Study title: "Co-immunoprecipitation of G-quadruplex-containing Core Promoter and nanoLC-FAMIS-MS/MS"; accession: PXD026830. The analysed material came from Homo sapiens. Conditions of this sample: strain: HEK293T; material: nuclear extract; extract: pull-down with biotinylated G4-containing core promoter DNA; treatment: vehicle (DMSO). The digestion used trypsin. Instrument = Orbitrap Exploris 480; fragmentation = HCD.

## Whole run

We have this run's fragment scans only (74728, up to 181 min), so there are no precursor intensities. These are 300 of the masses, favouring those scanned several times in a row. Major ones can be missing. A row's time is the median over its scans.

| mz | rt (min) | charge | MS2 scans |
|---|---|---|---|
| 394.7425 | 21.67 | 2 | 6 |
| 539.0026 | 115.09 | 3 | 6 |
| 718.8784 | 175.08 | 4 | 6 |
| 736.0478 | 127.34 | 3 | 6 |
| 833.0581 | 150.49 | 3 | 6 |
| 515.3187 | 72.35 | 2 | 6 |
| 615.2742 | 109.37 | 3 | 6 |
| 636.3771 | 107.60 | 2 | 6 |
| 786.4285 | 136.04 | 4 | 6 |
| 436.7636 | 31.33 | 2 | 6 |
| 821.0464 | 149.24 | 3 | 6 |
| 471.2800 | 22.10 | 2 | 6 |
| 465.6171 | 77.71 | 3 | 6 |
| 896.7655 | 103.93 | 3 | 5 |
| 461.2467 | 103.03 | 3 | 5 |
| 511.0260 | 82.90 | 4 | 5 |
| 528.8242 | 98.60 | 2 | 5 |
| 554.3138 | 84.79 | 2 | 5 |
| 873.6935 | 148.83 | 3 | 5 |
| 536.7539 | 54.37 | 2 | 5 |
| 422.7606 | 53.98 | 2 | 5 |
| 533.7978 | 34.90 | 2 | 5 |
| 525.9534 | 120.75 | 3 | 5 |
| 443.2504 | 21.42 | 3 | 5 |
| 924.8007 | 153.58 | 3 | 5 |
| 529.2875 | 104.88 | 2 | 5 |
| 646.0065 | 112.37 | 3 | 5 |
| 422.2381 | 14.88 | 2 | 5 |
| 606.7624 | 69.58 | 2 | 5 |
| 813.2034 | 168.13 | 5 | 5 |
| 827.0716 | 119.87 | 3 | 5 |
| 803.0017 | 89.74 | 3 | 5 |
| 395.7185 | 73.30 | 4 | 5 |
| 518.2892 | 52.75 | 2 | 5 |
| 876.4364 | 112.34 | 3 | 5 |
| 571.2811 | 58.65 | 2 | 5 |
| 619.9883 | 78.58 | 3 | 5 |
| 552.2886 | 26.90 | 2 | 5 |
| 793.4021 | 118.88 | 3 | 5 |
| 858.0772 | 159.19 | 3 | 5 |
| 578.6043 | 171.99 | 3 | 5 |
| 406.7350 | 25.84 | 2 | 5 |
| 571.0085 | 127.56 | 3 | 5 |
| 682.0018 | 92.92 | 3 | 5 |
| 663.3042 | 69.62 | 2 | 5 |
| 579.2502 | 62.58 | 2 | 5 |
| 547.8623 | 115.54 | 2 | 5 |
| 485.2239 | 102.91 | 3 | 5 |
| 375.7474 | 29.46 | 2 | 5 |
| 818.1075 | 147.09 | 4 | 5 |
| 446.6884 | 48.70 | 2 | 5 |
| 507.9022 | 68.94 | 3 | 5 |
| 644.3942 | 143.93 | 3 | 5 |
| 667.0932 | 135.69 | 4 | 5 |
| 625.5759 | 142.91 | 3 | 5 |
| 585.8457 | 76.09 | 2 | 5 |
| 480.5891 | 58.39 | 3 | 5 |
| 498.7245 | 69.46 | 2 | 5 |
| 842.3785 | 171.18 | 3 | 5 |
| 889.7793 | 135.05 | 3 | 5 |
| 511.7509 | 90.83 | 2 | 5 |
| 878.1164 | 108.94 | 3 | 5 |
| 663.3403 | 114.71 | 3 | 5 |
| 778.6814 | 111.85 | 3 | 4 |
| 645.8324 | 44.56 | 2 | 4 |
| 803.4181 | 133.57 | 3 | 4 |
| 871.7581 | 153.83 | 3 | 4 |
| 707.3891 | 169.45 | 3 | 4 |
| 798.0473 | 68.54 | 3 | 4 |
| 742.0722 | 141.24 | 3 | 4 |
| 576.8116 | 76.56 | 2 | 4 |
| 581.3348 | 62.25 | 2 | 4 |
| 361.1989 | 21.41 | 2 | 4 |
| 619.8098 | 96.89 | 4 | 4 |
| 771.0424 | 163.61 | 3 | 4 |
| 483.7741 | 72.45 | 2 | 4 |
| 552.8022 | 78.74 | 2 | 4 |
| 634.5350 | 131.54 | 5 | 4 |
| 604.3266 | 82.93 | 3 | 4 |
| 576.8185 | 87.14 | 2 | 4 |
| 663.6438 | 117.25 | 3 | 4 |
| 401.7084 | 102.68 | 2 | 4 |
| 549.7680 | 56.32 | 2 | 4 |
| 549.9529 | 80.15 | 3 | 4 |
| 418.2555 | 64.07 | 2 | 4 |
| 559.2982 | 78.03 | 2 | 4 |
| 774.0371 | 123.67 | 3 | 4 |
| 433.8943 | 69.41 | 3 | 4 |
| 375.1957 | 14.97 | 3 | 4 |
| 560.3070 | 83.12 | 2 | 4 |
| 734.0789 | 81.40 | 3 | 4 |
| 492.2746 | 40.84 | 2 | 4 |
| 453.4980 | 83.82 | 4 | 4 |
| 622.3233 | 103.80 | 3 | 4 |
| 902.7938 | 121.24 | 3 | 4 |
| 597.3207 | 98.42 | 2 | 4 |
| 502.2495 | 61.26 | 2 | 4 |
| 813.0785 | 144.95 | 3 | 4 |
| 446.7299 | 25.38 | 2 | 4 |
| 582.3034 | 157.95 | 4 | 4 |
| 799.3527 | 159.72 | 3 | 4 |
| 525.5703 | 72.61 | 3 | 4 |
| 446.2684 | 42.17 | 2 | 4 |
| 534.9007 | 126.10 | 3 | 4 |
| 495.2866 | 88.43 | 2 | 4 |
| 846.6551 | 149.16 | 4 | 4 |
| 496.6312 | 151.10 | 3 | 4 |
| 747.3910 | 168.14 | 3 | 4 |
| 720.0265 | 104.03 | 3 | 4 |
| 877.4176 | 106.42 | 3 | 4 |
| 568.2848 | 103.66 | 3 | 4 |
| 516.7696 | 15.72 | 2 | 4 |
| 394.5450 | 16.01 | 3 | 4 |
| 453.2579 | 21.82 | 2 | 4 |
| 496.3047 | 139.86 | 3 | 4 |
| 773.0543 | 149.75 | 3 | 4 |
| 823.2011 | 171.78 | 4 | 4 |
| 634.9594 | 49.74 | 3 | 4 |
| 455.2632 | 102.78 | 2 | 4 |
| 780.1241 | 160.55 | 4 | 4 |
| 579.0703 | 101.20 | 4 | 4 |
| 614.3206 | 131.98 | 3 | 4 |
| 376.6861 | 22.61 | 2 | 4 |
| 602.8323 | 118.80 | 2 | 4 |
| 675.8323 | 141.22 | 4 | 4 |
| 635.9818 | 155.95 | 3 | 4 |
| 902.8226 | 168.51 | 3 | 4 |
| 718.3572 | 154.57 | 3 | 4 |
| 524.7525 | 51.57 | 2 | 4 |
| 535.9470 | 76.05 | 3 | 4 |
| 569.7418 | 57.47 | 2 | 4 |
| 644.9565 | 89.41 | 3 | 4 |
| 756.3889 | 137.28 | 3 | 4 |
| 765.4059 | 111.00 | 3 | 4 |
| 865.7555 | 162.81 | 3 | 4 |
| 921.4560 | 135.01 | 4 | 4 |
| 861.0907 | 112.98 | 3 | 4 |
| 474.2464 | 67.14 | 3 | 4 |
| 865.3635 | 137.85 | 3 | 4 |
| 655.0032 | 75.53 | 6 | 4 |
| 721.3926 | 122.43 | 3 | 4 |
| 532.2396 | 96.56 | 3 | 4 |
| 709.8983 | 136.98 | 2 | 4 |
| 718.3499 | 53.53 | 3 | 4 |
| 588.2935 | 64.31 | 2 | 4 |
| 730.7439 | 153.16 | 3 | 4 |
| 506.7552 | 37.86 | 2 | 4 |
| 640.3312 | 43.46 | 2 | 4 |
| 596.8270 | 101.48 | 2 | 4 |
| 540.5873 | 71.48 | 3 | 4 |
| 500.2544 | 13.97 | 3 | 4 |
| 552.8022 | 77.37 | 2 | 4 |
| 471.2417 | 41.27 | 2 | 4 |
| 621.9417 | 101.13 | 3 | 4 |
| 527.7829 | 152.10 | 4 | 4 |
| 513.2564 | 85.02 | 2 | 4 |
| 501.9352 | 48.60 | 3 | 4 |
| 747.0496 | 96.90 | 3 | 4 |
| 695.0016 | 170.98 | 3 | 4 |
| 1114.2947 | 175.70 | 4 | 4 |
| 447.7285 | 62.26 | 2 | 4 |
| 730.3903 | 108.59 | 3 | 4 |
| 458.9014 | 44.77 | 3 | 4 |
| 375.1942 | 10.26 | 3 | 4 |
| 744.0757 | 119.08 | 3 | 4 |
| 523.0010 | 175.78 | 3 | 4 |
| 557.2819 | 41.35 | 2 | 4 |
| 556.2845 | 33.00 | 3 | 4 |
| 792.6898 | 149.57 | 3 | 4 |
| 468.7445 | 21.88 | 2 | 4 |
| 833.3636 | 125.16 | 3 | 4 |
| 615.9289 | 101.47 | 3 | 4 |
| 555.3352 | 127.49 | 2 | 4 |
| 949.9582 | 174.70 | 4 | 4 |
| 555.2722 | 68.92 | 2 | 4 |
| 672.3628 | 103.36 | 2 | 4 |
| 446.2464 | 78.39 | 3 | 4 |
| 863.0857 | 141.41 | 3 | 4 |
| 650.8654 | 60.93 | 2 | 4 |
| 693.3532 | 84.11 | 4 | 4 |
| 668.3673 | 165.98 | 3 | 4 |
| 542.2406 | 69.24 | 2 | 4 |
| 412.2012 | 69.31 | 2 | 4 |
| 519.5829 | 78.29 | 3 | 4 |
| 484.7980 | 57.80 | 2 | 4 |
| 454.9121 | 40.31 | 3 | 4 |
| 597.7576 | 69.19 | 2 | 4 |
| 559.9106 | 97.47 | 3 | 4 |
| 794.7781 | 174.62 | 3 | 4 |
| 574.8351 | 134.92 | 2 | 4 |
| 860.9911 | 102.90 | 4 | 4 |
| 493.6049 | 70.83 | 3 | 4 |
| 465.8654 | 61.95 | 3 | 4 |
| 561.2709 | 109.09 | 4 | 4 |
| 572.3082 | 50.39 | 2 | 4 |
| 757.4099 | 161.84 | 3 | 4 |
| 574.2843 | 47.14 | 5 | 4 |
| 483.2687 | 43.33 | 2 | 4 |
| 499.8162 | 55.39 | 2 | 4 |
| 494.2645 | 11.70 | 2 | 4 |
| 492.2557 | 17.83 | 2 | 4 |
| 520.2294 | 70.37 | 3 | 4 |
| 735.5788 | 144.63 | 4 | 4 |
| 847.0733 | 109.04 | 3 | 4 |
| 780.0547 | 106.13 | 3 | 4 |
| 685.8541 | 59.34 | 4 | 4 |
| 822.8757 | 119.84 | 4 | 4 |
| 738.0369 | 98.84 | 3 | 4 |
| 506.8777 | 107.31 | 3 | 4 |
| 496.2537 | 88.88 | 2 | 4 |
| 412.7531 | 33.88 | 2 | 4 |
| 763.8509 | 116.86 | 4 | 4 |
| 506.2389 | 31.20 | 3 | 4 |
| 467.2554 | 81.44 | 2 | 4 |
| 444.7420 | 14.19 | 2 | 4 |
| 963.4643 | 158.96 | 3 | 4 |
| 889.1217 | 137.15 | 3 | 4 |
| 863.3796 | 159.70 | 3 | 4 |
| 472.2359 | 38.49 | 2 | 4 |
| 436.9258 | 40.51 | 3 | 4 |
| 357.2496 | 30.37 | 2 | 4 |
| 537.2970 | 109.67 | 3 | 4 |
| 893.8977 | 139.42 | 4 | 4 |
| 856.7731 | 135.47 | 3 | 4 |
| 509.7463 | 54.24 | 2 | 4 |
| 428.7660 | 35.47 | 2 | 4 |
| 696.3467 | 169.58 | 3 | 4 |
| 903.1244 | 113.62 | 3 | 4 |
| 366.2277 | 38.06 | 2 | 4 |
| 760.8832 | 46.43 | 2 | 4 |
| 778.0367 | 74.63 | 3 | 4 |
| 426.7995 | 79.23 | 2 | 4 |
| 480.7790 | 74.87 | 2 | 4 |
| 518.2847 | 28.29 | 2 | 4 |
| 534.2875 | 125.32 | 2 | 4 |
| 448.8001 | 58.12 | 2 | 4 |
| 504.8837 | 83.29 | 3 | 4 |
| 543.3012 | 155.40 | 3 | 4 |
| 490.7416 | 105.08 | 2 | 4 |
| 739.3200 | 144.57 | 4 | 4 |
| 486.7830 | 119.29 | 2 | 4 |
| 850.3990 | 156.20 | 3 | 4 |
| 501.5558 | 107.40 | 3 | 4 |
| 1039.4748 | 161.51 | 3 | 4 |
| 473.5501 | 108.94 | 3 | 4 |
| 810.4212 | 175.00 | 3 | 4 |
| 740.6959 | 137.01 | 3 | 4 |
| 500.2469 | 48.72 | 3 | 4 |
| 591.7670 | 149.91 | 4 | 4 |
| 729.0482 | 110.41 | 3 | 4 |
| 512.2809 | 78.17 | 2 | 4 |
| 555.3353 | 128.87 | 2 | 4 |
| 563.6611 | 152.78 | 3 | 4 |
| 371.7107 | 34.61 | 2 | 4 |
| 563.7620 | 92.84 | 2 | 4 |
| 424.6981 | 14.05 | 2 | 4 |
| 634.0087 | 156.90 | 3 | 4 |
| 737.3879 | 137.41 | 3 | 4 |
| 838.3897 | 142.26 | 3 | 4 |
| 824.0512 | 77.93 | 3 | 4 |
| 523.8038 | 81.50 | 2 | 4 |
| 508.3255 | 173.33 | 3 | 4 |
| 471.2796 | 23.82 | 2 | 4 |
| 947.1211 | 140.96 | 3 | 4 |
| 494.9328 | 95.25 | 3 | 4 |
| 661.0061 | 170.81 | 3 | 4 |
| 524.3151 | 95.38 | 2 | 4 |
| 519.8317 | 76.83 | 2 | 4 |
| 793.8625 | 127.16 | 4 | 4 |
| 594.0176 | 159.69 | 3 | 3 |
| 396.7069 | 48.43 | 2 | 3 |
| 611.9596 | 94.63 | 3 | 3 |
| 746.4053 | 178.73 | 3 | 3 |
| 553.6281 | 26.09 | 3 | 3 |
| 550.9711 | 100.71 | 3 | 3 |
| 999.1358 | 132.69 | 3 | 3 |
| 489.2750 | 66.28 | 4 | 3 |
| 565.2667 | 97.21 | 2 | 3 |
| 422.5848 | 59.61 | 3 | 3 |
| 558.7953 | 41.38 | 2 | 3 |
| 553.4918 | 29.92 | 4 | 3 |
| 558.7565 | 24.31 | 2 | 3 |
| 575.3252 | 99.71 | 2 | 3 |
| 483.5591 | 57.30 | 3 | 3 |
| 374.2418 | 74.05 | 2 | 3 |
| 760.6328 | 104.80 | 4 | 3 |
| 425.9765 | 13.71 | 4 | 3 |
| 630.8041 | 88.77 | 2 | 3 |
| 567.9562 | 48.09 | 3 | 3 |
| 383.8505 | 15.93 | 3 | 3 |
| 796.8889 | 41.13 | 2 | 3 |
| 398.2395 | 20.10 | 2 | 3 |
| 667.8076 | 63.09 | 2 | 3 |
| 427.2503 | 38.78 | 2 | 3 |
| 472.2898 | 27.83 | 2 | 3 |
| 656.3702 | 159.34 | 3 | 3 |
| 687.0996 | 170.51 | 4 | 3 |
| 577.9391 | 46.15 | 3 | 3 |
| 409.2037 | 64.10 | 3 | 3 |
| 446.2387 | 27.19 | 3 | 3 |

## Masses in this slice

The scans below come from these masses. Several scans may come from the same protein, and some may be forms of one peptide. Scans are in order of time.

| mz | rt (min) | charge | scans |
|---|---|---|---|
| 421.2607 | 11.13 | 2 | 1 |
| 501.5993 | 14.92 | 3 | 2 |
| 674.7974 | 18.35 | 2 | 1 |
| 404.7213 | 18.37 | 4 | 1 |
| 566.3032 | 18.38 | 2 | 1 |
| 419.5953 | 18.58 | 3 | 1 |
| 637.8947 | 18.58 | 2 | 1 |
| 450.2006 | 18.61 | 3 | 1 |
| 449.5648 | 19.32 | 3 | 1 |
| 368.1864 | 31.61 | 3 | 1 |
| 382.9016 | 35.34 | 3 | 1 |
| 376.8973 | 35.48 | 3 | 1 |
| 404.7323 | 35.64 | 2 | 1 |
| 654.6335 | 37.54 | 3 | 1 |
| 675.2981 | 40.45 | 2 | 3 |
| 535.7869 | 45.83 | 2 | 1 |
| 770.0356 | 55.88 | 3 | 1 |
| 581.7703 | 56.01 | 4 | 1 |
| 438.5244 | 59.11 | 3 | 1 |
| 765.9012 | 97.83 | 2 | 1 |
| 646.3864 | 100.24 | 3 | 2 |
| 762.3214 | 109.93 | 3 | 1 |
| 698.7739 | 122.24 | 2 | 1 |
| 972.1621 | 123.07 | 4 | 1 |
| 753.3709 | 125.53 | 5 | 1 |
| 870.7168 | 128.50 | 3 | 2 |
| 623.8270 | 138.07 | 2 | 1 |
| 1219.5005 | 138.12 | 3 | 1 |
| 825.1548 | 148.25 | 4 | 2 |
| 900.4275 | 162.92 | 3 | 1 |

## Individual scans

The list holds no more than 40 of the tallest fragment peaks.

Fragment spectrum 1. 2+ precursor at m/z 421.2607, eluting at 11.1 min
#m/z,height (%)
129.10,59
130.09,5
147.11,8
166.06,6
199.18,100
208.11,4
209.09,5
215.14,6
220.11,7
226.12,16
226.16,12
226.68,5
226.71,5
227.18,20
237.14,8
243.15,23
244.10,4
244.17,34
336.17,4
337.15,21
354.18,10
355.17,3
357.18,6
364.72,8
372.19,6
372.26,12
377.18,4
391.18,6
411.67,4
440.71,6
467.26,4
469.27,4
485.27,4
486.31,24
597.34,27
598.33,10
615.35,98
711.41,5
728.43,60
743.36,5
Labelled peaks: 147.11 -> y1 +K | 244.17 -> y2 +P | 372.26 -> y3 +K | 486.31 -> y4 +N | 615.35 -> y5 +E | 728.43 -> y6 +I | 364.72 -> y6^2 | 227.18 -> b2 +II | 129.10 -> y1-H2O | 130.09 -> y1-NH3 | 226.16 -> y2-H2O | 469.27 -> y4-NH3 | 597.34 -> y5-H2O | 711.41 -> y6-NH3 | 199.18 -> a2 | 243.15 -> int(NK) | 244.10 -> int(EN) | 354.18 -> int(ENK-H2O) | 357.18 -> int(IEN) | 372.19 -> int(ENK) | 485.27 -> int(IENK)
Shortlist: {"IIENKPK": 0.99}
Source protein: DNA topoisomerase 2-alpha (TOP2A, P11388)

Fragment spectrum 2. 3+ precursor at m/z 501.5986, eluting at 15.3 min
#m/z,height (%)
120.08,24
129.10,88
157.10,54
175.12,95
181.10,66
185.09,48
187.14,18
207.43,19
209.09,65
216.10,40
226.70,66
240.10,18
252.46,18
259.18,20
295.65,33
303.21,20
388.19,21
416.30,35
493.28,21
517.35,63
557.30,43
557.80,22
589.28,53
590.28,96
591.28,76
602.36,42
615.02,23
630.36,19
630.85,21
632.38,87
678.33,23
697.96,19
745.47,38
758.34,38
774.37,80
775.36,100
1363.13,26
Labelled peaks: 175.12 -> y1 +R | 303.21 -> y2 +K | 416.30 -> y3 +L | 517.35 -> y4 +T | 259.18 -> y4^2 | 632.38 -> y5 +D | 745.47 -> y6 +L | 630.36 -> y10^2 | 758.34 -> b6 | 493.28 -> y8-NH3^2 | 557.30 -> y9-H2O^2 | 557.80 -> y9-NH3^2 | 216.10 -> a2
Shortlist: {"NEKEQELDTLKR": 0.99}
Source protein: DNA topoisomerase 2-alpha (TOP2A, P11388)

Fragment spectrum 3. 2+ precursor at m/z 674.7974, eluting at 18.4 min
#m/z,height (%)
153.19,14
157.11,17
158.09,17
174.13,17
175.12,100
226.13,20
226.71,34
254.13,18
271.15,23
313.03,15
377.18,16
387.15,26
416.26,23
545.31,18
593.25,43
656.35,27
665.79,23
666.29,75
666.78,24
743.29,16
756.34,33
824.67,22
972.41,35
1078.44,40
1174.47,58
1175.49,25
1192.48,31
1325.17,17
Labelled peaks: 175.12 -> y1 +R | 377.18 -> y3 +SD | 593.25 -> y5 +SE | 1078.44 -> y9 | 1192.48 -> y10 +N | 271.15 -> b2 +RN | 756.34 -> b6 | 972.41 -> b8 +SE | 1174.47 -> b10 +SD | 157.11 -> y1-H2O | 158.09 -> y1-NH3 | 665.79 -> precursor-H2O^2 | 666.29 -> precursor-NH3^2
Shortlist: {"RNPWSDSESDR": 0.99}
Source protein: DNA topoisomerase 2-alpha (TOP2A, P11388)

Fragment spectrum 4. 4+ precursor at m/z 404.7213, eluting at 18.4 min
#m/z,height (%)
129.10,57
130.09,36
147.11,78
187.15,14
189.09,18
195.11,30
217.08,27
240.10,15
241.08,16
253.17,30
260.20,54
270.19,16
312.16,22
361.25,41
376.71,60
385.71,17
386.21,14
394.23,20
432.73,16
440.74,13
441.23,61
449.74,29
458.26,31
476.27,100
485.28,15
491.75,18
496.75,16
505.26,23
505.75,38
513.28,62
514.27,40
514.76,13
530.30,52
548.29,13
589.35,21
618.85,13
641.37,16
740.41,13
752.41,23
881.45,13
Labelled peaks: 147.11 -> y1 +K | 260.20 -> y2 +L | 361.25 -> y3 +T | 476.27 -> y4 +D | 270.19 -> b2 +LR | 513.28 -> b4 +NE | 641.37 -> b5 +K | 385.71 -> b6^2 +E | 449.74 -> b7^2 +Q | 514.27 -> b8^2 +E | 129.10 -> y1-H2O | 130.09 -> y1-NH3 | 458.26 -> y4-H2O | 253.17 -> b2-NH3 | 752.41 -> b6-H2O | 376.71 -> b6-H2O^2 | 881.45 -> b7-NH3 | 440.74 -> b7-H2O^2 | 441.23 -> b7-NH3^2 | 505.26 -> b8-H2O^2 | 505.75 -> b8-NH3^2 | 485.28 -> a4 | 189.09 -> int(DT-CO) | 217.08 -> int(DT)
Shortlist: {"LRNEKEQELDTLK": 0.99}
Source protein: DNA topoisomerase 2-alpha (TOP2A, P11388)

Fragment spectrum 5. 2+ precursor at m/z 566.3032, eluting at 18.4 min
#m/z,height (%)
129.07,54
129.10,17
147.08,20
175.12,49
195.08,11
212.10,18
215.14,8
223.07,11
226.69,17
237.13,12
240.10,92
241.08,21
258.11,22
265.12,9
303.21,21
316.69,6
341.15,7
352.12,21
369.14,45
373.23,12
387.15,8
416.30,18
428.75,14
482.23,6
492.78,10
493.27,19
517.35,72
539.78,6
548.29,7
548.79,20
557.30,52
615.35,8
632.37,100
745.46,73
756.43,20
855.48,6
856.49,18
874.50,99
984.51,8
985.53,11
Relative to scan 2, the neutral mass is about 371.18 Da lighter. Shared peaks include that scan's y1, y2, y3, y4, y5 and y6. Shifted by that mass: scan 2's b6 to 387.15 (b3 here).
Labelled peaks: 175.12 -> y1 +R | 303.21 -> y2 +K | 416.30 -> y3 +L | 517.35 -> y4 +T | 632.37 -> y5 +D | 316.69 -> y5^2 | 745.46 -> y6 +L | 373.23 -> y6^2 | 874.50 -> y7 +E | 258.11 -> b2 +EQ | 387.15 -> b3 +E | 615.35 -> y5-NH3 | 856.49 -> y7-H2O | 428.75 -> y7-H2O^2 | 985.53 -> y8-NH3 | 492.78 -> y8-H2O^2 | 493.27 -> y8-NH3^2 | 240.10 -> b2-H2O | 241.08 -> b2-NH3 | 369.14 -> b3-H2O | 482.23 -> b4-H2O | 557.30 -> precursor-H2O^2 | 215.14 -> int(TL)
Shortlist: {"EQELDTLKR": 0.99}
Source protein: DNA topoisomerase 2-alpha (TOP2A, P11388)

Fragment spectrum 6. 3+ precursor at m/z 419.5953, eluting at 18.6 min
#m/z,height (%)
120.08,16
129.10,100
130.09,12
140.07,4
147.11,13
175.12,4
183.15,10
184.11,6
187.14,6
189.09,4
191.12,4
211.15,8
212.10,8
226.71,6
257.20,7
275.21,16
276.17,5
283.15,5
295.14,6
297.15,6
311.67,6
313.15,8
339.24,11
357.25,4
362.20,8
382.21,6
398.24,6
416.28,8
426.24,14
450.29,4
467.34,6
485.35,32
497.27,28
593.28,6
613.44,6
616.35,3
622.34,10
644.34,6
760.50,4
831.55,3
Labelled peaks: 147.11 -> y1 +K | 275.21 -> y2 +K | 485.35 -> y4 +PI | 613.44 -> y5 +K | 760.50 -> y6 +F | 831.55 -> y7 +A | 416.28 -> y7^2 | 212.10 -> b2 +QT(-18.01) | 313.15 -> b3 +T | 426.24 -> b4 +L | 497.27 -> b5 +A | 644.34 -> b6 +F | 129.10 -> y1-H2O | 130.09 -> y1-NH3 | 257.20 -> y2-H2O | 467.34 -> y4-H2O | 295.14 -> b3-H2O | 184.11 -> a2 | 398.24 -> a4 | 616.35 -> a6 | 183.15 -> int(PI-CO) | 211.15 -> int(PI) | 276.17 -> int(FK) | 339.24 -> int(KPI) | 120.08 -> imm(F)
Shortlist: {"QT(-18.01)TLAFKPIKK": 0.50, "QTT(-18.01)LAFKPIKK": 0.40}
Too few site-determining ions to place the modification firmly.
Source protein: DNA topoisomerase 2-alpha (TOP2A, P11388)

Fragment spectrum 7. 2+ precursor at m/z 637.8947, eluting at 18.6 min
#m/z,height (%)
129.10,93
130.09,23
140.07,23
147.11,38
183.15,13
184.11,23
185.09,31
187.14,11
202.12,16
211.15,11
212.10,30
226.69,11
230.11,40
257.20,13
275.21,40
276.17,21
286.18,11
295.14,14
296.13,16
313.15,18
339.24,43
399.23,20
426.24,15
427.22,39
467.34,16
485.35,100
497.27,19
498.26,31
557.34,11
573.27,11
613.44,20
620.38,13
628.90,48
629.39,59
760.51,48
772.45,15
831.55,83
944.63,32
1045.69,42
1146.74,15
Labelled peaks: 147.11 -> y1 +K | 275.21 -> y2 +K | 485.35 -> y4 +PI | 613.44 -> y5 +K | 760.51 -> y6 +F | 831.55 -> y7 +A | 944.63 -> y8 +L | 1045.69 -> y9 +T | 1146.74 -> y10 +T | 230.11 -> b2 +QT | 129.10 -> y1-H2O | 130.09 -> y1-NH3 | 257.20 -> y2-H2O | 467.34 -> y4-H2O | 212.10 -> b2-H2O | 313.15 -> b3-H2O | 426.24 -> b4-H2O | 427.22 -> b4-NH3 | 497.27 -> b5-H2O | 498.26 -> b5-NH3 | 772.45 -> b7-H2O | 202.12 -> a2 | 628.90 -> precursor-H2O^2 | 629.39 -> precursor-NH3^2 | 183.15 -> int(PI-CO) | 211.15 -> int(PI) | 276.17 -> int(FK) | 286.18 -> int(TLA) | 339.24 -> int(KPI)
Shortlist: {"QTTLAFKPIKK": 0.99}
Source protein: DNA topoisomerase 2-alpha (TOP2A, P11388)

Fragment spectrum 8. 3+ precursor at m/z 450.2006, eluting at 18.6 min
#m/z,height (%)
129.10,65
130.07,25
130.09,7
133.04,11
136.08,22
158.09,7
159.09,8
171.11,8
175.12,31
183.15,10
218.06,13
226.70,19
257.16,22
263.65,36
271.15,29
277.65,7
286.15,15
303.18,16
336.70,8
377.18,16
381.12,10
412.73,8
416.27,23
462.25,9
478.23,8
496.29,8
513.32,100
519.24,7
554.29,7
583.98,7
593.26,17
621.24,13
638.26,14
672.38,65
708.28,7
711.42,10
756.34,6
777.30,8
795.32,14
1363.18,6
The same neutral mass as scan 3, at another charge and at about the same time. The peaks in common include that scan's b2, b6, y1, y3 and y5.
Labelled peaks: 175.12 -> y1 +R | 377.18 -> y3 +SD | 593.26 -> y5 +SE | 708.28 -> y6 +D | 795.32 -> y7 +S | 271.15 -> b2 +RN | 554.29 -> b4 +PW | 277.65 -> b4^2 | 756.34 -> b6 +SD | 158.09 -> y1-NH3 | 159.09 -> imm(W)
Shortlist: {"RNPWSDSESDR": 0.99}
Source protein: DNA topoisomerase 2-alpha (TOP2A, P11388)

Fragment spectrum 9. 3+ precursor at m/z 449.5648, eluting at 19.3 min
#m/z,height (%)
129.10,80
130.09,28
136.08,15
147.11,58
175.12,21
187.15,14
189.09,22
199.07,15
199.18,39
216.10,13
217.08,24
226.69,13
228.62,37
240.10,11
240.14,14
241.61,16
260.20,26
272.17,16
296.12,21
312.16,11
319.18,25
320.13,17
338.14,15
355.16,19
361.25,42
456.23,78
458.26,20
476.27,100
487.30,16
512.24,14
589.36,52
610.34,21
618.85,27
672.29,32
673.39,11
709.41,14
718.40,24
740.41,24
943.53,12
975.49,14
Compared with scan 2, this peptide measures about 156.10 Da lighter. Shifted by that mass: that scan's y2 to 147.11 (y1 here), y3 to 260.20 (y2 here), y4 to 361.25 (y3 here), y5 to 476.27 (y4 here), y6 to 589.36 (y5 here).
Labelled peaks: 147.11 -> y1 +K | 260.20 -> y2 +L | 361.25 -> y3 +T | 476.27 -> y4 +D | 589.36 -> y5 +L | 718.40 -> y6 +E | 975.49 -> y8 +EQ | 129.10 -> y1-H2O | 130.09 -> y1-NH3 | 458.26 -> y4-H2O | 355.16 -> b3-NH3 | 216.10 -> a2
Shortlist: {"NEKEQELDTLK": 0.99}
Source protein: DNA topoisomerase 2-alpha (TOP2A, P11388)

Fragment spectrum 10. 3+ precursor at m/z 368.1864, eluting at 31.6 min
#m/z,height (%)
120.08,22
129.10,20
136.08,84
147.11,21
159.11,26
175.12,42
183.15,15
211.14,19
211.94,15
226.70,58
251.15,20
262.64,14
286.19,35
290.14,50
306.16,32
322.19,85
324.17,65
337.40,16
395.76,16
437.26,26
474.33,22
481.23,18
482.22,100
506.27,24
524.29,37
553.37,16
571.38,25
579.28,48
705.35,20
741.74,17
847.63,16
Labelled peaks: 175.12 -> y1 +R | 322.19 -> y2 +F | 482.22 -> y3 +C(+57.02) | 579.28 -> y4 +P | 290.14 -> y4^2 | 324.17 -> b3 +SVH | 437.26 -> b4 +L | 524.29 -> b5 +S | 262.64 -> b5^2 | 306.16 -> b3-H2O | 506.27 -> b5-H2O | 159.11 -> a2 | 251.15 -> int(HL) | 120.08 -> imm(F)
Shortlist: {"SVHLSPC(+57.02)FR": 0.99}
Source protein: Small ribosomal subunit protein uS17 (RPS11, P62280)

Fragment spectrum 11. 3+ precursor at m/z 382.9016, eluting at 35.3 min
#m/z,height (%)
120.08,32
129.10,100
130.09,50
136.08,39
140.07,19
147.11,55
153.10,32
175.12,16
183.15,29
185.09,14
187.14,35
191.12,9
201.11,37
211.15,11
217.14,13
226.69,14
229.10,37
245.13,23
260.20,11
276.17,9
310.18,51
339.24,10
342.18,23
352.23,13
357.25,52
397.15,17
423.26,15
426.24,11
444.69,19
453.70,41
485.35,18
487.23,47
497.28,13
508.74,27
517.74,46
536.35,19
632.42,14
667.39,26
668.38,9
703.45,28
Relative to scan 7, the neutral mass is about 128.09 Da lighter. Recurring here: scan 7's y1. Moved by the same mass: scan 7's y4 to 357.25 (y3 here), y5 to 485.35 (y4 here), y6 to 632.42 (y5 here), y7 to 703.45 (y6 here).
Labelled peaks: 147.11 -> y1 +K | 260.20 -> y2 +I | 357.25 -> y3 +P | 485.35 -> y4 +K | 632.42 -> y5 +F | 703.45 -> y6 +A | 352.23 -> y6^2 | 129.10 -> y1-H2O | 130.09 -> y1-NH3 | 339.24 -> y3-H2O | 426.24 -> b4-H2O | 497.28 -> b5-H2O | 120.08 -> imm(F)
Shortlist: {"QTTLAFKPIK": 0.99}
Source protein: DNA topoisomerase 2-alpha (TOP2A, P11388)

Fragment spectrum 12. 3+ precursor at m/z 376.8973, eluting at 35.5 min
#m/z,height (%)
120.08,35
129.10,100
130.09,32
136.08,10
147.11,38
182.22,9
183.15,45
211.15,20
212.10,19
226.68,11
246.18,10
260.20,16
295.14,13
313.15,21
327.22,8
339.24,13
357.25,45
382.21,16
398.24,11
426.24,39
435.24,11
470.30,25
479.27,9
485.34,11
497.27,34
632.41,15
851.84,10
Labelled peaks: 147.11 -> y1 +K | 260.20 -> y2 +I | 357.25 -> y3 +P | 485.34 -> y4 +K | 632.41 -> y5 +F | 212.10 -> b2 +QT(-18.01) | 313.15 -> b3 +T | 426.24 -> b4 +L | 497.27 -> b5 +A | 435.24 -> b8^2 +FKP | 129.10 -> y1-H2O | 130.09 -> y1-NH3 | 339.24 -> y3-H2O | 295.14 -> b3-H2O | 479.27 -> b5-H2O | 398.24 -> a4 | 183.15 -> int(PI-CO) | 211.15 -> int(PI) | 120.08 -> imm(F)
Shortlist: {"QT(-18.01)TLAFKPIK": 0.45, "QTT(-18.01)LAFKPIK": 0.45}
Too few site-determining ions to place the modification firmly.
Source protein: DNA topoisomerase 2-alpha (TOP2A, P11388)

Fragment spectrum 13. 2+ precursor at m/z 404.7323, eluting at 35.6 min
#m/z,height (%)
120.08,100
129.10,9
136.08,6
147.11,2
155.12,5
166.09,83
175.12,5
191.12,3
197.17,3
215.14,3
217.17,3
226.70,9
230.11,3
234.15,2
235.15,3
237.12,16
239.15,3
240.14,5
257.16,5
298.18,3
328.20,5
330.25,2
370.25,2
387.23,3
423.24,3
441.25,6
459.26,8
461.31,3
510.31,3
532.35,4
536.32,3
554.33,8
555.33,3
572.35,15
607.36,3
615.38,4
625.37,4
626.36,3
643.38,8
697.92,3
Labelled peaks: 166.09 -> y1 +F | 237.12 -> y2 +A | 257.16 -> b2 +KQ | 459.26 -> b4 +TT | 572.35 -> b5 +L | 643.38 -> b6 +A | 239.15 -> b2-H2O | 240.14 -> b2-NH3 | 441.25 -> b4-H2O | 554.33 -> b5-H2O | 625.37 -> b6-H2O | 615.38 -> a6 | 215.14 -> int(TL) | 230.11 -> int(QT) | 387.23 -> int(TTLA) | 120.08 -> imm(F)
Shortlist: {"KQTTLAF": 0.95}
Source protein: DNA topoisomerase 2-alpha (TOP2A, P11388)

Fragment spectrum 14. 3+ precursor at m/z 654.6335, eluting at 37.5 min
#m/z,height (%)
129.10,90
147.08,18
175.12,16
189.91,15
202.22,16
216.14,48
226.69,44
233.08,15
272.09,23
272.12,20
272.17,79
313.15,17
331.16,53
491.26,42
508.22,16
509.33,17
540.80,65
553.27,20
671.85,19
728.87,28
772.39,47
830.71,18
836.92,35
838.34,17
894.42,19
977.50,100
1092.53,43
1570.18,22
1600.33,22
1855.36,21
Labelled peaks: 175.12 -> y1 +R | 272.17 -> y2 +P | 491.26 -> y8^2 | 540.80 -> y9^2 +V | 671.85 -> y11^2 +FD | 728.87 -> y12^2 +N | 772.39 -> y13^2 +S | 836.92 -> y14^2 +E | 894.42 -> y15^2 +D | 272.09 -> b3-H2O | 147.08 -> a2
Shortlist: {"SSDESNFDVPPRETEPR": 0.99}
Source protein: DNA topoisomerase 2-alpha (TOP2A, P11388)

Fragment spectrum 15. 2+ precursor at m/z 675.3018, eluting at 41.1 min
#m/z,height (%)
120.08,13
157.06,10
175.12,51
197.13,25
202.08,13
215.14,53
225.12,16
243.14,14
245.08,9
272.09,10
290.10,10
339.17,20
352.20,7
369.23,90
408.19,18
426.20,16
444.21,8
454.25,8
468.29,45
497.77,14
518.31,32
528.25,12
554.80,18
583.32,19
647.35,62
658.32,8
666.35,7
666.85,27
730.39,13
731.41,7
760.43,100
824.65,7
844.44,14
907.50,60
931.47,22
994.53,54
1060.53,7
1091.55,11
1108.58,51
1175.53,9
Labelled peaks: 175.12 -> y1 +R | 369.23 -> y3 +PP | 468.29 -> y4 +V | 583.32 -> y5 +D | 730.39 -> y6 +F | 844.44 -> y7 +N | 931.47 -> y8 +S | 1175.53 -> y10 +DE | 290.10 -> b3 +SSD | 352.20 -> y3-NH3 | 157.06 -> b2-H2O | 272.09 -> b3-H2O | 120.08 -> imm(F)
Shortlist: {"SSDESNFDVPPR": 0.99}
Source protein: DNA topoisomerase 2-alpha (TOP2A, P11388)

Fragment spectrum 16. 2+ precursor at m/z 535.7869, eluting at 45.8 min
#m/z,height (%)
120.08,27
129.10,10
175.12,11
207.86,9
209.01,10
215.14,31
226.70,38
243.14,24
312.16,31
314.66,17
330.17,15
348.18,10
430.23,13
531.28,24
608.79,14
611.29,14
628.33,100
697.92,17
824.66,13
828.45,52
Labelled peaks: 175.12 -> y1 +R | 531.28 -> y4 +PQM | 628.33 -> y5 +P | 314.66 -> y5^2 | 828.45 -> y7 +SL | 243.14 -> b2 +LE | 330.17 -> b3 +S | 611.29 -> y5-NH3 | 312.16 -> b3-H2O | 215.14 -> a2
Shortlist: {"LESLPPQMR": 0.99}
Source protein: Protein flightless-1 homolog (FLII, Q13045)

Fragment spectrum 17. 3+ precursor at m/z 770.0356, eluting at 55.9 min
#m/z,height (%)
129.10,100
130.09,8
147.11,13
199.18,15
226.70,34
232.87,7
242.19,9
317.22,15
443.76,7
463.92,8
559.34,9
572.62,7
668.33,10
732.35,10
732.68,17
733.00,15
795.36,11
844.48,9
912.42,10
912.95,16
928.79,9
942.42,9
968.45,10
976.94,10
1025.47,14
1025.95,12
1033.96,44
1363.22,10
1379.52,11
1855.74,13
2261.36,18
Labelled peaks: 147.11 -> y1 +K | 317.22 -> y3 +GL | 559.34 -> y5 +LE | 844.48 -> y8 +GVE | 668.33 -> y12^2 | 912.42 -> y17^2 | 976.94 -> y18^2 +E | 1033.96 -> y19^2 +N | 242.19 -> b2 +IK | 129.10 -> y1-H2O | 130.09 -> y1-NH3
Shortlist: {"IKNENTEGSPQEDGVELEGLK and a sodium ion in place of a proton (+21.982 Da), position not fixed by the fragments": 0.40, "other": 0.60}
Source protein: DNA topoisomerase 2-alpha (TOP2A, P11388), if the peptide is right

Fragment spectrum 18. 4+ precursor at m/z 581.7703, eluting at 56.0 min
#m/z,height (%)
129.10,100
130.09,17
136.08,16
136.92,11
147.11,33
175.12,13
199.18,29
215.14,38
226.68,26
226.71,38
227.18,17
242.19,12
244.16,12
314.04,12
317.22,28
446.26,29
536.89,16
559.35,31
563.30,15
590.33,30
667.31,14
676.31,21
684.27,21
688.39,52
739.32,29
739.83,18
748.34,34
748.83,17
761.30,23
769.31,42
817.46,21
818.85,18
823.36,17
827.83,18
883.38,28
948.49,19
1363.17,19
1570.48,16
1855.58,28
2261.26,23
Labelled peaks: 147.11 -> y1 +K | 317.22 -> y3 +GL | 446.26 -> y4 +E | 559.35 -> y5 +L | 688.39 -> y6 +E | 676.31 -> y12^2 | 748.34 -> y14^2 +GS | 242.19 -> b2 +IK | 769.31 -> b14^2 | 818.85 -> b15^2 +V | 883.38 -> b16^2 +E | 129.10 -> y1-H2O | 130.09 -> y1-NH3 | 667.31 -> y12-H2O^2 | 739.32 -> y14-H2O^2 | 739.83 -> y14-NH3^2
Shortlist: {"IKNENTEGSPQEDGVELEGLK and a calcium ion in place of two protons (+37.947 Da), position not fixed by the fragments": 0.40, "other": 0.60}
Source protein: DNA topoisomerase 2-alpha (TOP2A, P11388), if the peptide is right

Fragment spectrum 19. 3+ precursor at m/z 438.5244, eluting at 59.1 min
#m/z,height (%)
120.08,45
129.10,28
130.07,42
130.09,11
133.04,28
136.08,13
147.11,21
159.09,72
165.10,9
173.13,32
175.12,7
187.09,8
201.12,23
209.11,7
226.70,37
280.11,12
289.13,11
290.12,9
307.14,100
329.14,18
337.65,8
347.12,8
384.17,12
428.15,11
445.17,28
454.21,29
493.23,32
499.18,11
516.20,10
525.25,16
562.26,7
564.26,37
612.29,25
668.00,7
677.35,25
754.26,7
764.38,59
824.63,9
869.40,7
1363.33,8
Labelled peaks: 147.11 -> y1 +K | 307.14 -> y2 +C(+57.02) | 454.21 -> y3 +F | 525.25 -> y4 +A | 612.29 -> y5 +S | 869.40 -> y7 +AW | 445.17 -> b3 +C(+57.02)FH | 516.20 -> b4 +A | 129.10 -> y1-H2O | 130.09 -> y1-NH3 | 289.13 -> y2-H2O | 290.12 -> y2-NH3 | 133.04 -> a1 | 280.11 -> a2 | 209.11 -> int(HA) | 120.08 -> imm(F) | 159.09 -> imm(W)
Shortlist: {"C(+57.02)FHAWSAFC(+57.02)K": 0.99}
Source protein: Protein flightless-1 homolog (FLII, Q13045)
Likely also present: ISIAWC(+57.02)K (2+), giving 201.12 -> b2 | 493.23 -> y3 | 564.26 -> y4 | 677.35 -> y5 | 764.38 -> y6

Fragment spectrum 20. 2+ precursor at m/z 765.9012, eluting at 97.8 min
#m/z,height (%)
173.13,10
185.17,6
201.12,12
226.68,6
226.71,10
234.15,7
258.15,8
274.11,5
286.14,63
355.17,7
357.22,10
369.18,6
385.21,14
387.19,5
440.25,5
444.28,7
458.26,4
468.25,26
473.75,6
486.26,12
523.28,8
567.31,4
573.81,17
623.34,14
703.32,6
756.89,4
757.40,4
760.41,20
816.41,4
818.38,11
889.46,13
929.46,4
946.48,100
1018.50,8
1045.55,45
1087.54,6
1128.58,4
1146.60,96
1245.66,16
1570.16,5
Labelled peaks: 234.15 -> y2 +SK | 444.28 -> y4 +PL | 760.41 -> y6 +C(+57.02)R | 889.46 -> y7 +E | 946.48 -> y8 +G | 473.75 -> y8^2 | 1045.55 -> y9 +V | 523.28 -> y9^2 | 1146.60 -> y10 +T | 573.81 -> y10^2 | 1245.66 -> y11 +V | 623.34 -> y11^2 | 286.14 -> b3 +GDI | 385.21 -> b4 +V | 486.26 -> b5 +T | 1087.54 -> b10 | 929.46 -> y8-NH3 | 1128.58 -> y10-H2O | 468.25 -> b5-H2O | 567.31 -> b6-H2O | 258.15 -> a3 | 357.22 -> a4 | 458.26 -> a5 | 756.89 -> precursor-H2O^2 | 173.13 -> int(VT-CO) | 201.12 -> int(VT) | 387.19 -> int(TVGE) | 757.40 -> precursor-H2O^2 isotope
Shortlist: {"GDIVTVGEC(+57.02)RPLSK": 0.99}
Source protein: Small ribosomal subunit protein uS17 (RPS11, P62280)

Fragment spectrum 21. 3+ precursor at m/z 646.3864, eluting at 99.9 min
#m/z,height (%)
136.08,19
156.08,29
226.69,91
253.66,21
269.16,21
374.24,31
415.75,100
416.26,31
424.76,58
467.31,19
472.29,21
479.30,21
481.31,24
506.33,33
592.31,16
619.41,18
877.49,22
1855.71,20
Labelled peaks: 156.08 -> y1 +H | 269.16 -> y2 +L | 479.30 -> y4 +PL | 877.49 -> y8 | 506.33 -> b4 | 253.66 -> b4^2 | 619.41 -> b5 +L | 374.24 -> b6^2 +Q | 424.76 -> b7^2 +T | 481.31 -> b8^2 +L | 415.75 -> b7-H2O^2 | 472.29 -> b8-H2O^2
Shortlist: {"RLVHLQTLVLNGNPLLH": 0.99}
Source protein: Protein flightless-1 homolog (FLII, Q13045)

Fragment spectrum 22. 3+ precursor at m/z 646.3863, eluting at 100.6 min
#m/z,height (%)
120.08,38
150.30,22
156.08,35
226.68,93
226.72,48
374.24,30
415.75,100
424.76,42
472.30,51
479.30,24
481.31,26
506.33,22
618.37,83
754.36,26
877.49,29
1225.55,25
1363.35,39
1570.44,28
Same precursor as scan 21. The peaks in common include that scan's b4, b6^2, b7^2, b8^2, y1, y4 and y8.
Labelled peaks: 156.08 -> y1 +H | 479.30 -> y4 +PLL | 877.49 -> y8 | 506.33 -> b4 | 374.24 -> b6^2 +LQ | 424.76 -> b7^2 +T | 481.31 -> b8^2 +L | 415.75 -> b7-H2O^2 | 472.30 -> b8-H2O^2
Shortlist: {"RLVHLQTLVLNGNPLLH": 0.90}
Source protein: Protein flightless-1 homolog (FLII, Q13045)

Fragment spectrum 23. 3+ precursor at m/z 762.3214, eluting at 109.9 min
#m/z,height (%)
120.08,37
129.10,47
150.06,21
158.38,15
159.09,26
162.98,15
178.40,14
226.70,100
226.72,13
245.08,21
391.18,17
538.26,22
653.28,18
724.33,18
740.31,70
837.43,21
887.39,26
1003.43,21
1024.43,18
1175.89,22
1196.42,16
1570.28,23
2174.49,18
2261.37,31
Labelled peaks: 391.18 -> y3 +DEK | 538.26 -> y4 +F | 653.28 -> y5 +D | 740.31 -> y6 +S | 887.39 -> y7 +F | 724.33 -> b6 | 837.43 -> b7 +L | 129.10 -> y1-H2O | 120.08 -> imm(F)
Shortlist: {"TKFTMDLDSDEDFSDFDEK": 0.90}
Source protein: DNA topoisomerase 2-alpha (TOP2A, P11388)

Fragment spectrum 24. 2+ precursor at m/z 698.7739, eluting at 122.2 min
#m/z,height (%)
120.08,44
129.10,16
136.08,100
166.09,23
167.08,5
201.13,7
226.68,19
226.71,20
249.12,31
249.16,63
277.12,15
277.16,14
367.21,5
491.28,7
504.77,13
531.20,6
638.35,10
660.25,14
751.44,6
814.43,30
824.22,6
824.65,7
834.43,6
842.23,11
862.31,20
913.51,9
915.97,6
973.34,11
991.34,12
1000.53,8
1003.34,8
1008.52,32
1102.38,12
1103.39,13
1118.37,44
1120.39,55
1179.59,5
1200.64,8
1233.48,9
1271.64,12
Labelled peaks: 166.09 -> y1 +F | 531.20 -> y4 +D(+21.98)DL | 660.25 -> y5 +E | 862.31 -> y7 +SD | 991.34 -> y8 +E | 1120.39 -> y9 +E | 1233.48 -> y10 +L | 277.16 -> b2 +YL | 1003.34 -> b8 | 1118.37 -> b9 +D | 973.34 -> y8-H2O | 1102.38 -> y9-H2O | 249.16 -> a2 | 120.08 -> imm(F) | 136.08 -> imm(Y)
Shortlist: {"YLEESDEDDLF with a sodium ion in place of a proton (+21.982 Da); the site is not settled": 0.90}
Source protein: DNA topoisomerase 2-alpha (TOP2A, P11388)

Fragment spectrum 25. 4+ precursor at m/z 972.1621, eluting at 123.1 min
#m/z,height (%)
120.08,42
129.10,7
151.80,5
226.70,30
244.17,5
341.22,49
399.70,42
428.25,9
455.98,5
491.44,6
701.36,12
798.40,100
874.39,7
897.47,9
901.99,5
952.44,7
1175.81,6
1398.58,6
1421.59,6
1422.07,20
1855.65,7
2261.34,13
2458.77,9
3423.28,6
Labelled peaks: 244.17 -> y2 +PK | 341.22 -> y3 +P | 428.25 -> y4 +S | 701.36 -> y7 +SDA | 798.40 -> y8 +P | 399.70 -> y8^2 | 897.47 -> y9 +V | 874.39 -> y16^2 | 952.44 -> b8 | 1398.58 -> b12 | 129.10 -> y1-H2O | 120.08 -> imm(F)
Shortlist: {"TKFTMDLDSDEDFSDFDEKTDDEDFVPSDASPPK": 0.90}
Source protein: DNA topoisomerase 2-alpha (TOP2A, P11388)

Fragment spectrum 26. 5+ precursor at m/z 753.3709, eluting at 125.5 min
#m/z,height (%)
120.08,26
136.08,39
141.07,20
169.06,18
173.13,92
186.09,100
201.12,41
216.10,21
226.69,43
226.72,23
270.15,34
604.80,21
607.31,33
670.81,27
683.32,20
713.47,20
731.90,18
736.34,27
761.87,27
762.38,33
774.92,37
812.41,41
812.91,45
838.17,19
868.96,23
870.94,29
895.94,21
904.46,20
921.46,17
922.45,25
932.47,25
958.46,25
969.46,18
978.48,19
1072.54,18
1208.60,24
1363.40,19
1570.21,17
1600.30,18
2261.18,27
Labelled peaks: 958.46 -> y8 | 1208.60 -> y10 +HL | 604.80 -> y10^2 | 761.87 -> y14^2 | 812.41 -> y15^2 +T | 868.96 -> y16^2 +L | 904.46 -> y17^2 +A | 932.47 -> y26^3 | 186.09 -> b2 +AN | 978.48 -> b18^2 | 895.94 -> y17-NH3^2 | 169.06 -> b2-NH3 | 969.46 -> b18-H2O^2 | 216.10 -> int(TGG) | 120.08 -> imm(F) | 762.38 -> y14^2 isotope | 812.91 -> y15^2 isotope
Shortlist: {"ANVMSSQLHSLTHFSDISALTGGTVHLDEDQNPIK": 0.60, "other": 0.40}
Source protein: Neuroguidin (NGDN, Q8NEJ9), if the peptide is right

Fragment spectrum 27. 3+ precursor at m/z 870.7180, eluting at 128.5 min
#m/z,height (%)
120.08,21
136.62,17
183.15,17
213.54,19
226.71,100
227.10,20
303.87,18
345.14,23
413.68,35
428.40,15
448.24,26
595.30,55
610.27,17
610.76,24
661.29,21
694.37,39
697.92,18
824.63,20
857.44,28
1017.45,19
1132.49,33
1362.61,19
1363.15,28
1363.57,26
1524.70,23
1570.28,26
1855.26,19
Labelled peaks: 448.24 -> y3 +LC(+57.02)R | 595.30 -> y4 +F | 694.37 -> y5 +V | 857.44 -> y6 +Y | 1017.45 -> y7 +C(+57.02) | 1132.49 -> y8 +D | 183.15 -> a2 | 345.14 -> int(TQD) | 120.08 -> imm(F)
Shortlist: {"LPEEEFGHFYTQDC(+57.02)YVFLC(+57.02)R": 0.90}
Source protein: Protein flightless-1 homolog (FLII, Q13045)

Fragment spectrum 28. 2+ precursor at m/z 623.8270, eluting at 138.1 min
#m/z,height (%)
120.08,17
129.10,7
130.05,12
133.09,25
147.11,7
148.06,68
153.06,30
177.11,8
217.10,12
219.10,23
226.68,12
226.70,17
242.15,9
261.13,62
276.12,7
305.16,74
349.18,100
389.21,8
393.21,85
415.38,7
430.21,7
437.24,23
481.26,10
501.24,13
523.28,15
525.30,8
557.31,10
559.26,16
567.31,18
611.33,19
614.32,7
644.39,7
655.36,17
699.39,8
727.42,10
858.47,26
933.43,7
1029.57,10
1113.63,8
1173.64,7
Labelled peaks: 148.06 -> y1 +E | 219.10 -> y2 +A | 276.12 -> y3 +G | 389.21 -> y4 +L | 557.31 -> b4 | 727.42 -> b6 +LG | 130.05 -> y1-H2O | 559.26 -> y6-H2O | 242.15 -> int(LGA)
Shortlist: {"KEWLLGMLGAE": 0.99}
Source protein: DNA topoisomerase 2-alpha (TOP2A, P11388)

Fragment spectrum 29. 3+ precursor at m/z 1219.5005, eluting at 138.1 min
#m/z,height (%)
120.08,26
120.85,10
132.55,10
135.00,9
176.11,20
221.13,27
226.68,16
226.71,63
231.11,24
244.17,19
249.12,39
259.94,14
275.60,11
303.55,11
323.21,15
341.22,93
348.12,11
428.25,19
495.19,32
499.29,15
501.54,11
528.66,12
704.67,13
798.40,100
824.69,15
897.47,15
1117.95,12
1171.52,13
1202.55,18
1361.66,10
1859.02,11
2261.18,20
Against scan 25, this peptide measures about 229.14 Da lighter. The peaks in common include scan 25's y2, y3, y4, y8 and y9.
Labelled peaks: 244.17 -> y2 +PK | 341.22 -> y3 +P | 428.25 -> y4 +S | 499.29 -> y5 +A | 798.40 -> y8 +PSD | 897.47 -> y9 +V | 249.12 -> b2 +FT | 495.19 -> b4 +MD | 323.21 -> y3-H2O | 231.11 -> b2-H2O | 221.13 -> a2 | 348.12 -> int(TMD) | 120.08 -> imm(F)
Shortlist: {"FTMDLDSDEDFSDFDEKTDDEDFVPSDASPPK": 0.90}
Source protein: DNA topoisomerase 2-alpha (TOP2A, P11388)

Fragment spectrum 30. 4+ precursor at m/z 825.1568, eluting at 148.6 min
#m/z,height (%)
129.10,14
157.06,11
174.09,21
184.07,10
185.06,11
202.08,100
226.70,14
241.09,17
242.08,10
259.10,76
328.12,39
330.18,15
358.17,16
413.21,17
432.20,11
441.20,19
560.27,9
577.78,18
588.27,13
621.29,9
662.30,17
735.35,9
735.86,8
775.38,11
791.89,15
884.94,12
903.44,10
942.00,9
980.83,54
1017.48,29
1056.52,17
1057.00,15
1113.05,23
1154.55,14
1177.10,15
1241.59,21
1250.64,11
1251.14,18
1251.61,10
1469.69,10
Labelled peaks: 432.20 -> y3 +C(+57.02)PR | 662.30 -> y5 +TE | 775.38 -> y6 +L | 903.44 -> y7 +Q | 1017.48 -> y8 +N | 1154.55 -> y9 +H | 577.78 -> y9^2 | 1241.59 -> y10 +S | 621.29 -> y10^2 | 1469.69 -> y12 +DL | 735.35 -> y12^2 | 791.89 -> y13^2 +L | 884.94 -> y15^2 +SV | 1056.52 -> y18^2 +DDL | 1113.05 -> y19^2 +L | 1177.10 -> y20^2 +K | 1250.64 -> y21^2 +F | 980.83 -> y25^3 | 202.08 -> b2 +NS | 259.10 -> b3 +G | 358.17 -> b4 +V | 184.07 -> b2-H2O | 185.06 -> b2-NH3 | 241.09 -> b3-H2O | 242.08 -> b3-NH3 | 174.09 -> a2 | 330.18 -> a4 | 328.12 -> int(PDD) | 441.20 -> int(PDDI) | 588.27 -> int(PDDIF) | 1251.14 -> y21^2 isotope
Shortlist: {"NSGVPDDIFKLDDLSVLDLSHNQLTEC(+57.02)PR": 0.99}
Source protein: Protein flightless-1 homolog (FLII, Q13045)

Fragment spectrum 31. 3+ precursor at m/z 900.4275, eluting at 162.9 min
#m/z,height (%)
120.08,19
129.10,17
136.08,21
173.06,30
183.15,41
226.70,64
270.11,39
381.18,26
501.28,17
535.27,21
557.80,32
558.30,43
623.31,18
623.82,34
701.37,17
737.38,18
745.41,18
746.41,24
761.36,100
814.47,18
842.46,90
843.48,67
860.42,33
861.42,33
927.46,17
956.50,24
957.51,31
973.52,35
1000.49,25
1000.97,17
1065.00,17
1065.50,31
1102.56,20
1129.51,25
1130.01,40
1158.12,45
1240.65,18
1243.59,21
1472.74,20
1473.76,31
Labelled peaks: 535.27 -> y4 | 761.36 -> y6 +PE | 381.18 -> y6^2 | 860.42 -> y7 +V | 973.52 -> y8 +L | 861.42 -> y15^2 | 1000.49 -> y17^2 +FM | 1065.00 -> y18^2 +E | 1129.51 -> y19^2 +E | 956.50 -> y8-NH3 | 120.08 -> imm(F) | 1065.50 -> y18^2 isotope | 1130.01 -> y19^2 isotope
Shortlist: {"LTNLEEFMAANNNLELVPESLC(+57.02)R with a sodium ion in place of a proton (+21.982 Da); the site is not settled": 0.40, "other": 0.60}
Source protein: Protein flightless-1 homolog (FLII, Q13045), if the peptide is right

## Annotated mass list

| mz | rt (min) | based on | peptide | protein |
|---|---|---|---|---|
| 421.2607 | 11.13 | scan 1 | IIENKPK | TOP2A |
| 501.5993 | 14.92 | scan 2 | NEKEQELDTLKR | TOP2A |
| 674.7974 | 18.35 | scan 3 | RNPWSDSESDR | TOP2A |
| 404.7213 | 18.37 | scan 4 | LRNEKEQELDTLK | TOP2A |
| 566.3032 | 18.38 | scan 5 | EQELDTLKR | TOP2A |
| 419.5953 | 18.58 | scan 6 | QT(-18.01)TLAFKPIKK (site uncertain) | TOP2A |
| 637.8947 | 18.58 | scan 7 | QTTLAFKPIKK | TOP2A |
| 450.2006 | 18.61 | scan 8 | RNPWSDSESDR | TOP2A |
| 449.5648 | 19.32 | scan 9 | NEKEQELDTLK | TOP2A |
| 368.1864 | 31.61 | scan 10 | SVHLSPC(+57.02)FR | RPS11 |
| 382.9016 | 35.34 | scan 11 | QTTLAFKPIK | TOP2A |
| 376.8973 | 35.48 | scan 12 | QT(-18.01)TLAFKPIK (site uncertain) | TOP2A |
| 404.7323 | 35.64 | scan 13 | KQTTLAF | TOP2A |
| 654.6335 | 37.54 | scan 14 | SSDESNFDVPPRETEPR | TOP2A |
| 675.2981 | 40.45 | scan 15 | SSDESNFDVPPR | TOP2A |
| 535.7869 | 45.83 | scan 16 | LESLPPQMR | FLII |
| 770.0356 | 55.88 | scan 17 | IKNENTEGSPQEDGVELEGLK with a sodium ion in place of a proton (+21.982 Da); the site is not settled (only a guess) | TOP2A, if the peptide is right |
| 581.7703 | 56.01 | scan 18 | IKNENTEGSPQEDGVELEGLK plus a calcium ion in place of two protons (+37.947 Da), site not determined (only a guess) | TOP2A, if the peptide is right |
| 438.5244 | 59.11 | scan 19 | C(+57.02)FHAWSAFC(+57.02)K | FLII |
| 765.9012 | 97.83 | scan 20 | GDIVTVGEC(+57.02)RPLSK | RPS11 |
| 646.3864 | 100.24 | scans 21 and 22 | RLVHLQTLVLNGNPLLH | FLII |
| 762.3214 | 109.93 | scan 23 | TKFTMDLDSDEDFSDFDEK | TOP2A |
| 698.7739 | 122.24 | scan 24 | YLEESDEDDLF and a sodium ion in place of a proton (+21.982 Da), position not fixed by the fragments | TOP2A |
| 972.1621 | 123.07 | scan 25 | TKFTMDLDSDEDFSDFDEKTDDEDFVPSDASPPK | TOP2A |
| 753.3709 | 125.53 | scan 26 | ANVMSSQLHSLTHFSDISALTGGTVHLDEDQNPIK (uncertain) | NGDN, if the peptide is right |
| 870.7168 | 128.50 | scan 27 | LPEEEFGHFYTQDC(+57.02)YVFLC(+57.02)R | FLII |
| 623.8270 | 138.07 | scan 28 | KEWLLGMLGAE | TOP2A |
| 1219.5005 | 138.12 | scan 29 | FTMDLDSDEDFSDFDEKTDDEDFVPSDASPPK | TOP2A |
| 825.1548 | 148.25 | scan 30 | NSGVPDDIFKLDDLSVLDLSHNQLTEC(+57.02)PR | FLII |
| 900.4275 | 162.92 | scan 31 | LTNLEEFMAANNNLELVPESLC(+57.02)R with a sodium ion in place of a proton (+21.982 Da); the site is not settled (only a guess) | FLII, if the peptide is right |

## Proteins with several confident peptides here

- Scans 1, 2, 3, 4, 5, 6, 7, 8, 9, 11, 12, 13, 14, 15, 23, 24, 25, 28 and 29: 16 peptides of DNA topoisomerase 2-alpha (TOP2A, P11388). These scans cover residues 1034-1044, 1064-1070, 1147-1160, 1276-1287, 1291-1318, 1324-1357 and 1521-1531 of its 1531 residues. Scans 17 and 18 may belong here too.
- Scans 10 and 20: 2 peptides of Small ribosomal subunit protein uS17 (RPS11, P62280). These scans cover residues 110-118 and 123-136 of its 158 residues.
- Scans 16, 19, 21, 22, 27 and 30: 5 peptides of Protein flightless-1 homolog (FLII, Q13045). These scans cover residues 93-121, 163-188, 920-939 and 1257-1266 of its 1269 residues. Scan 31 may belong here too.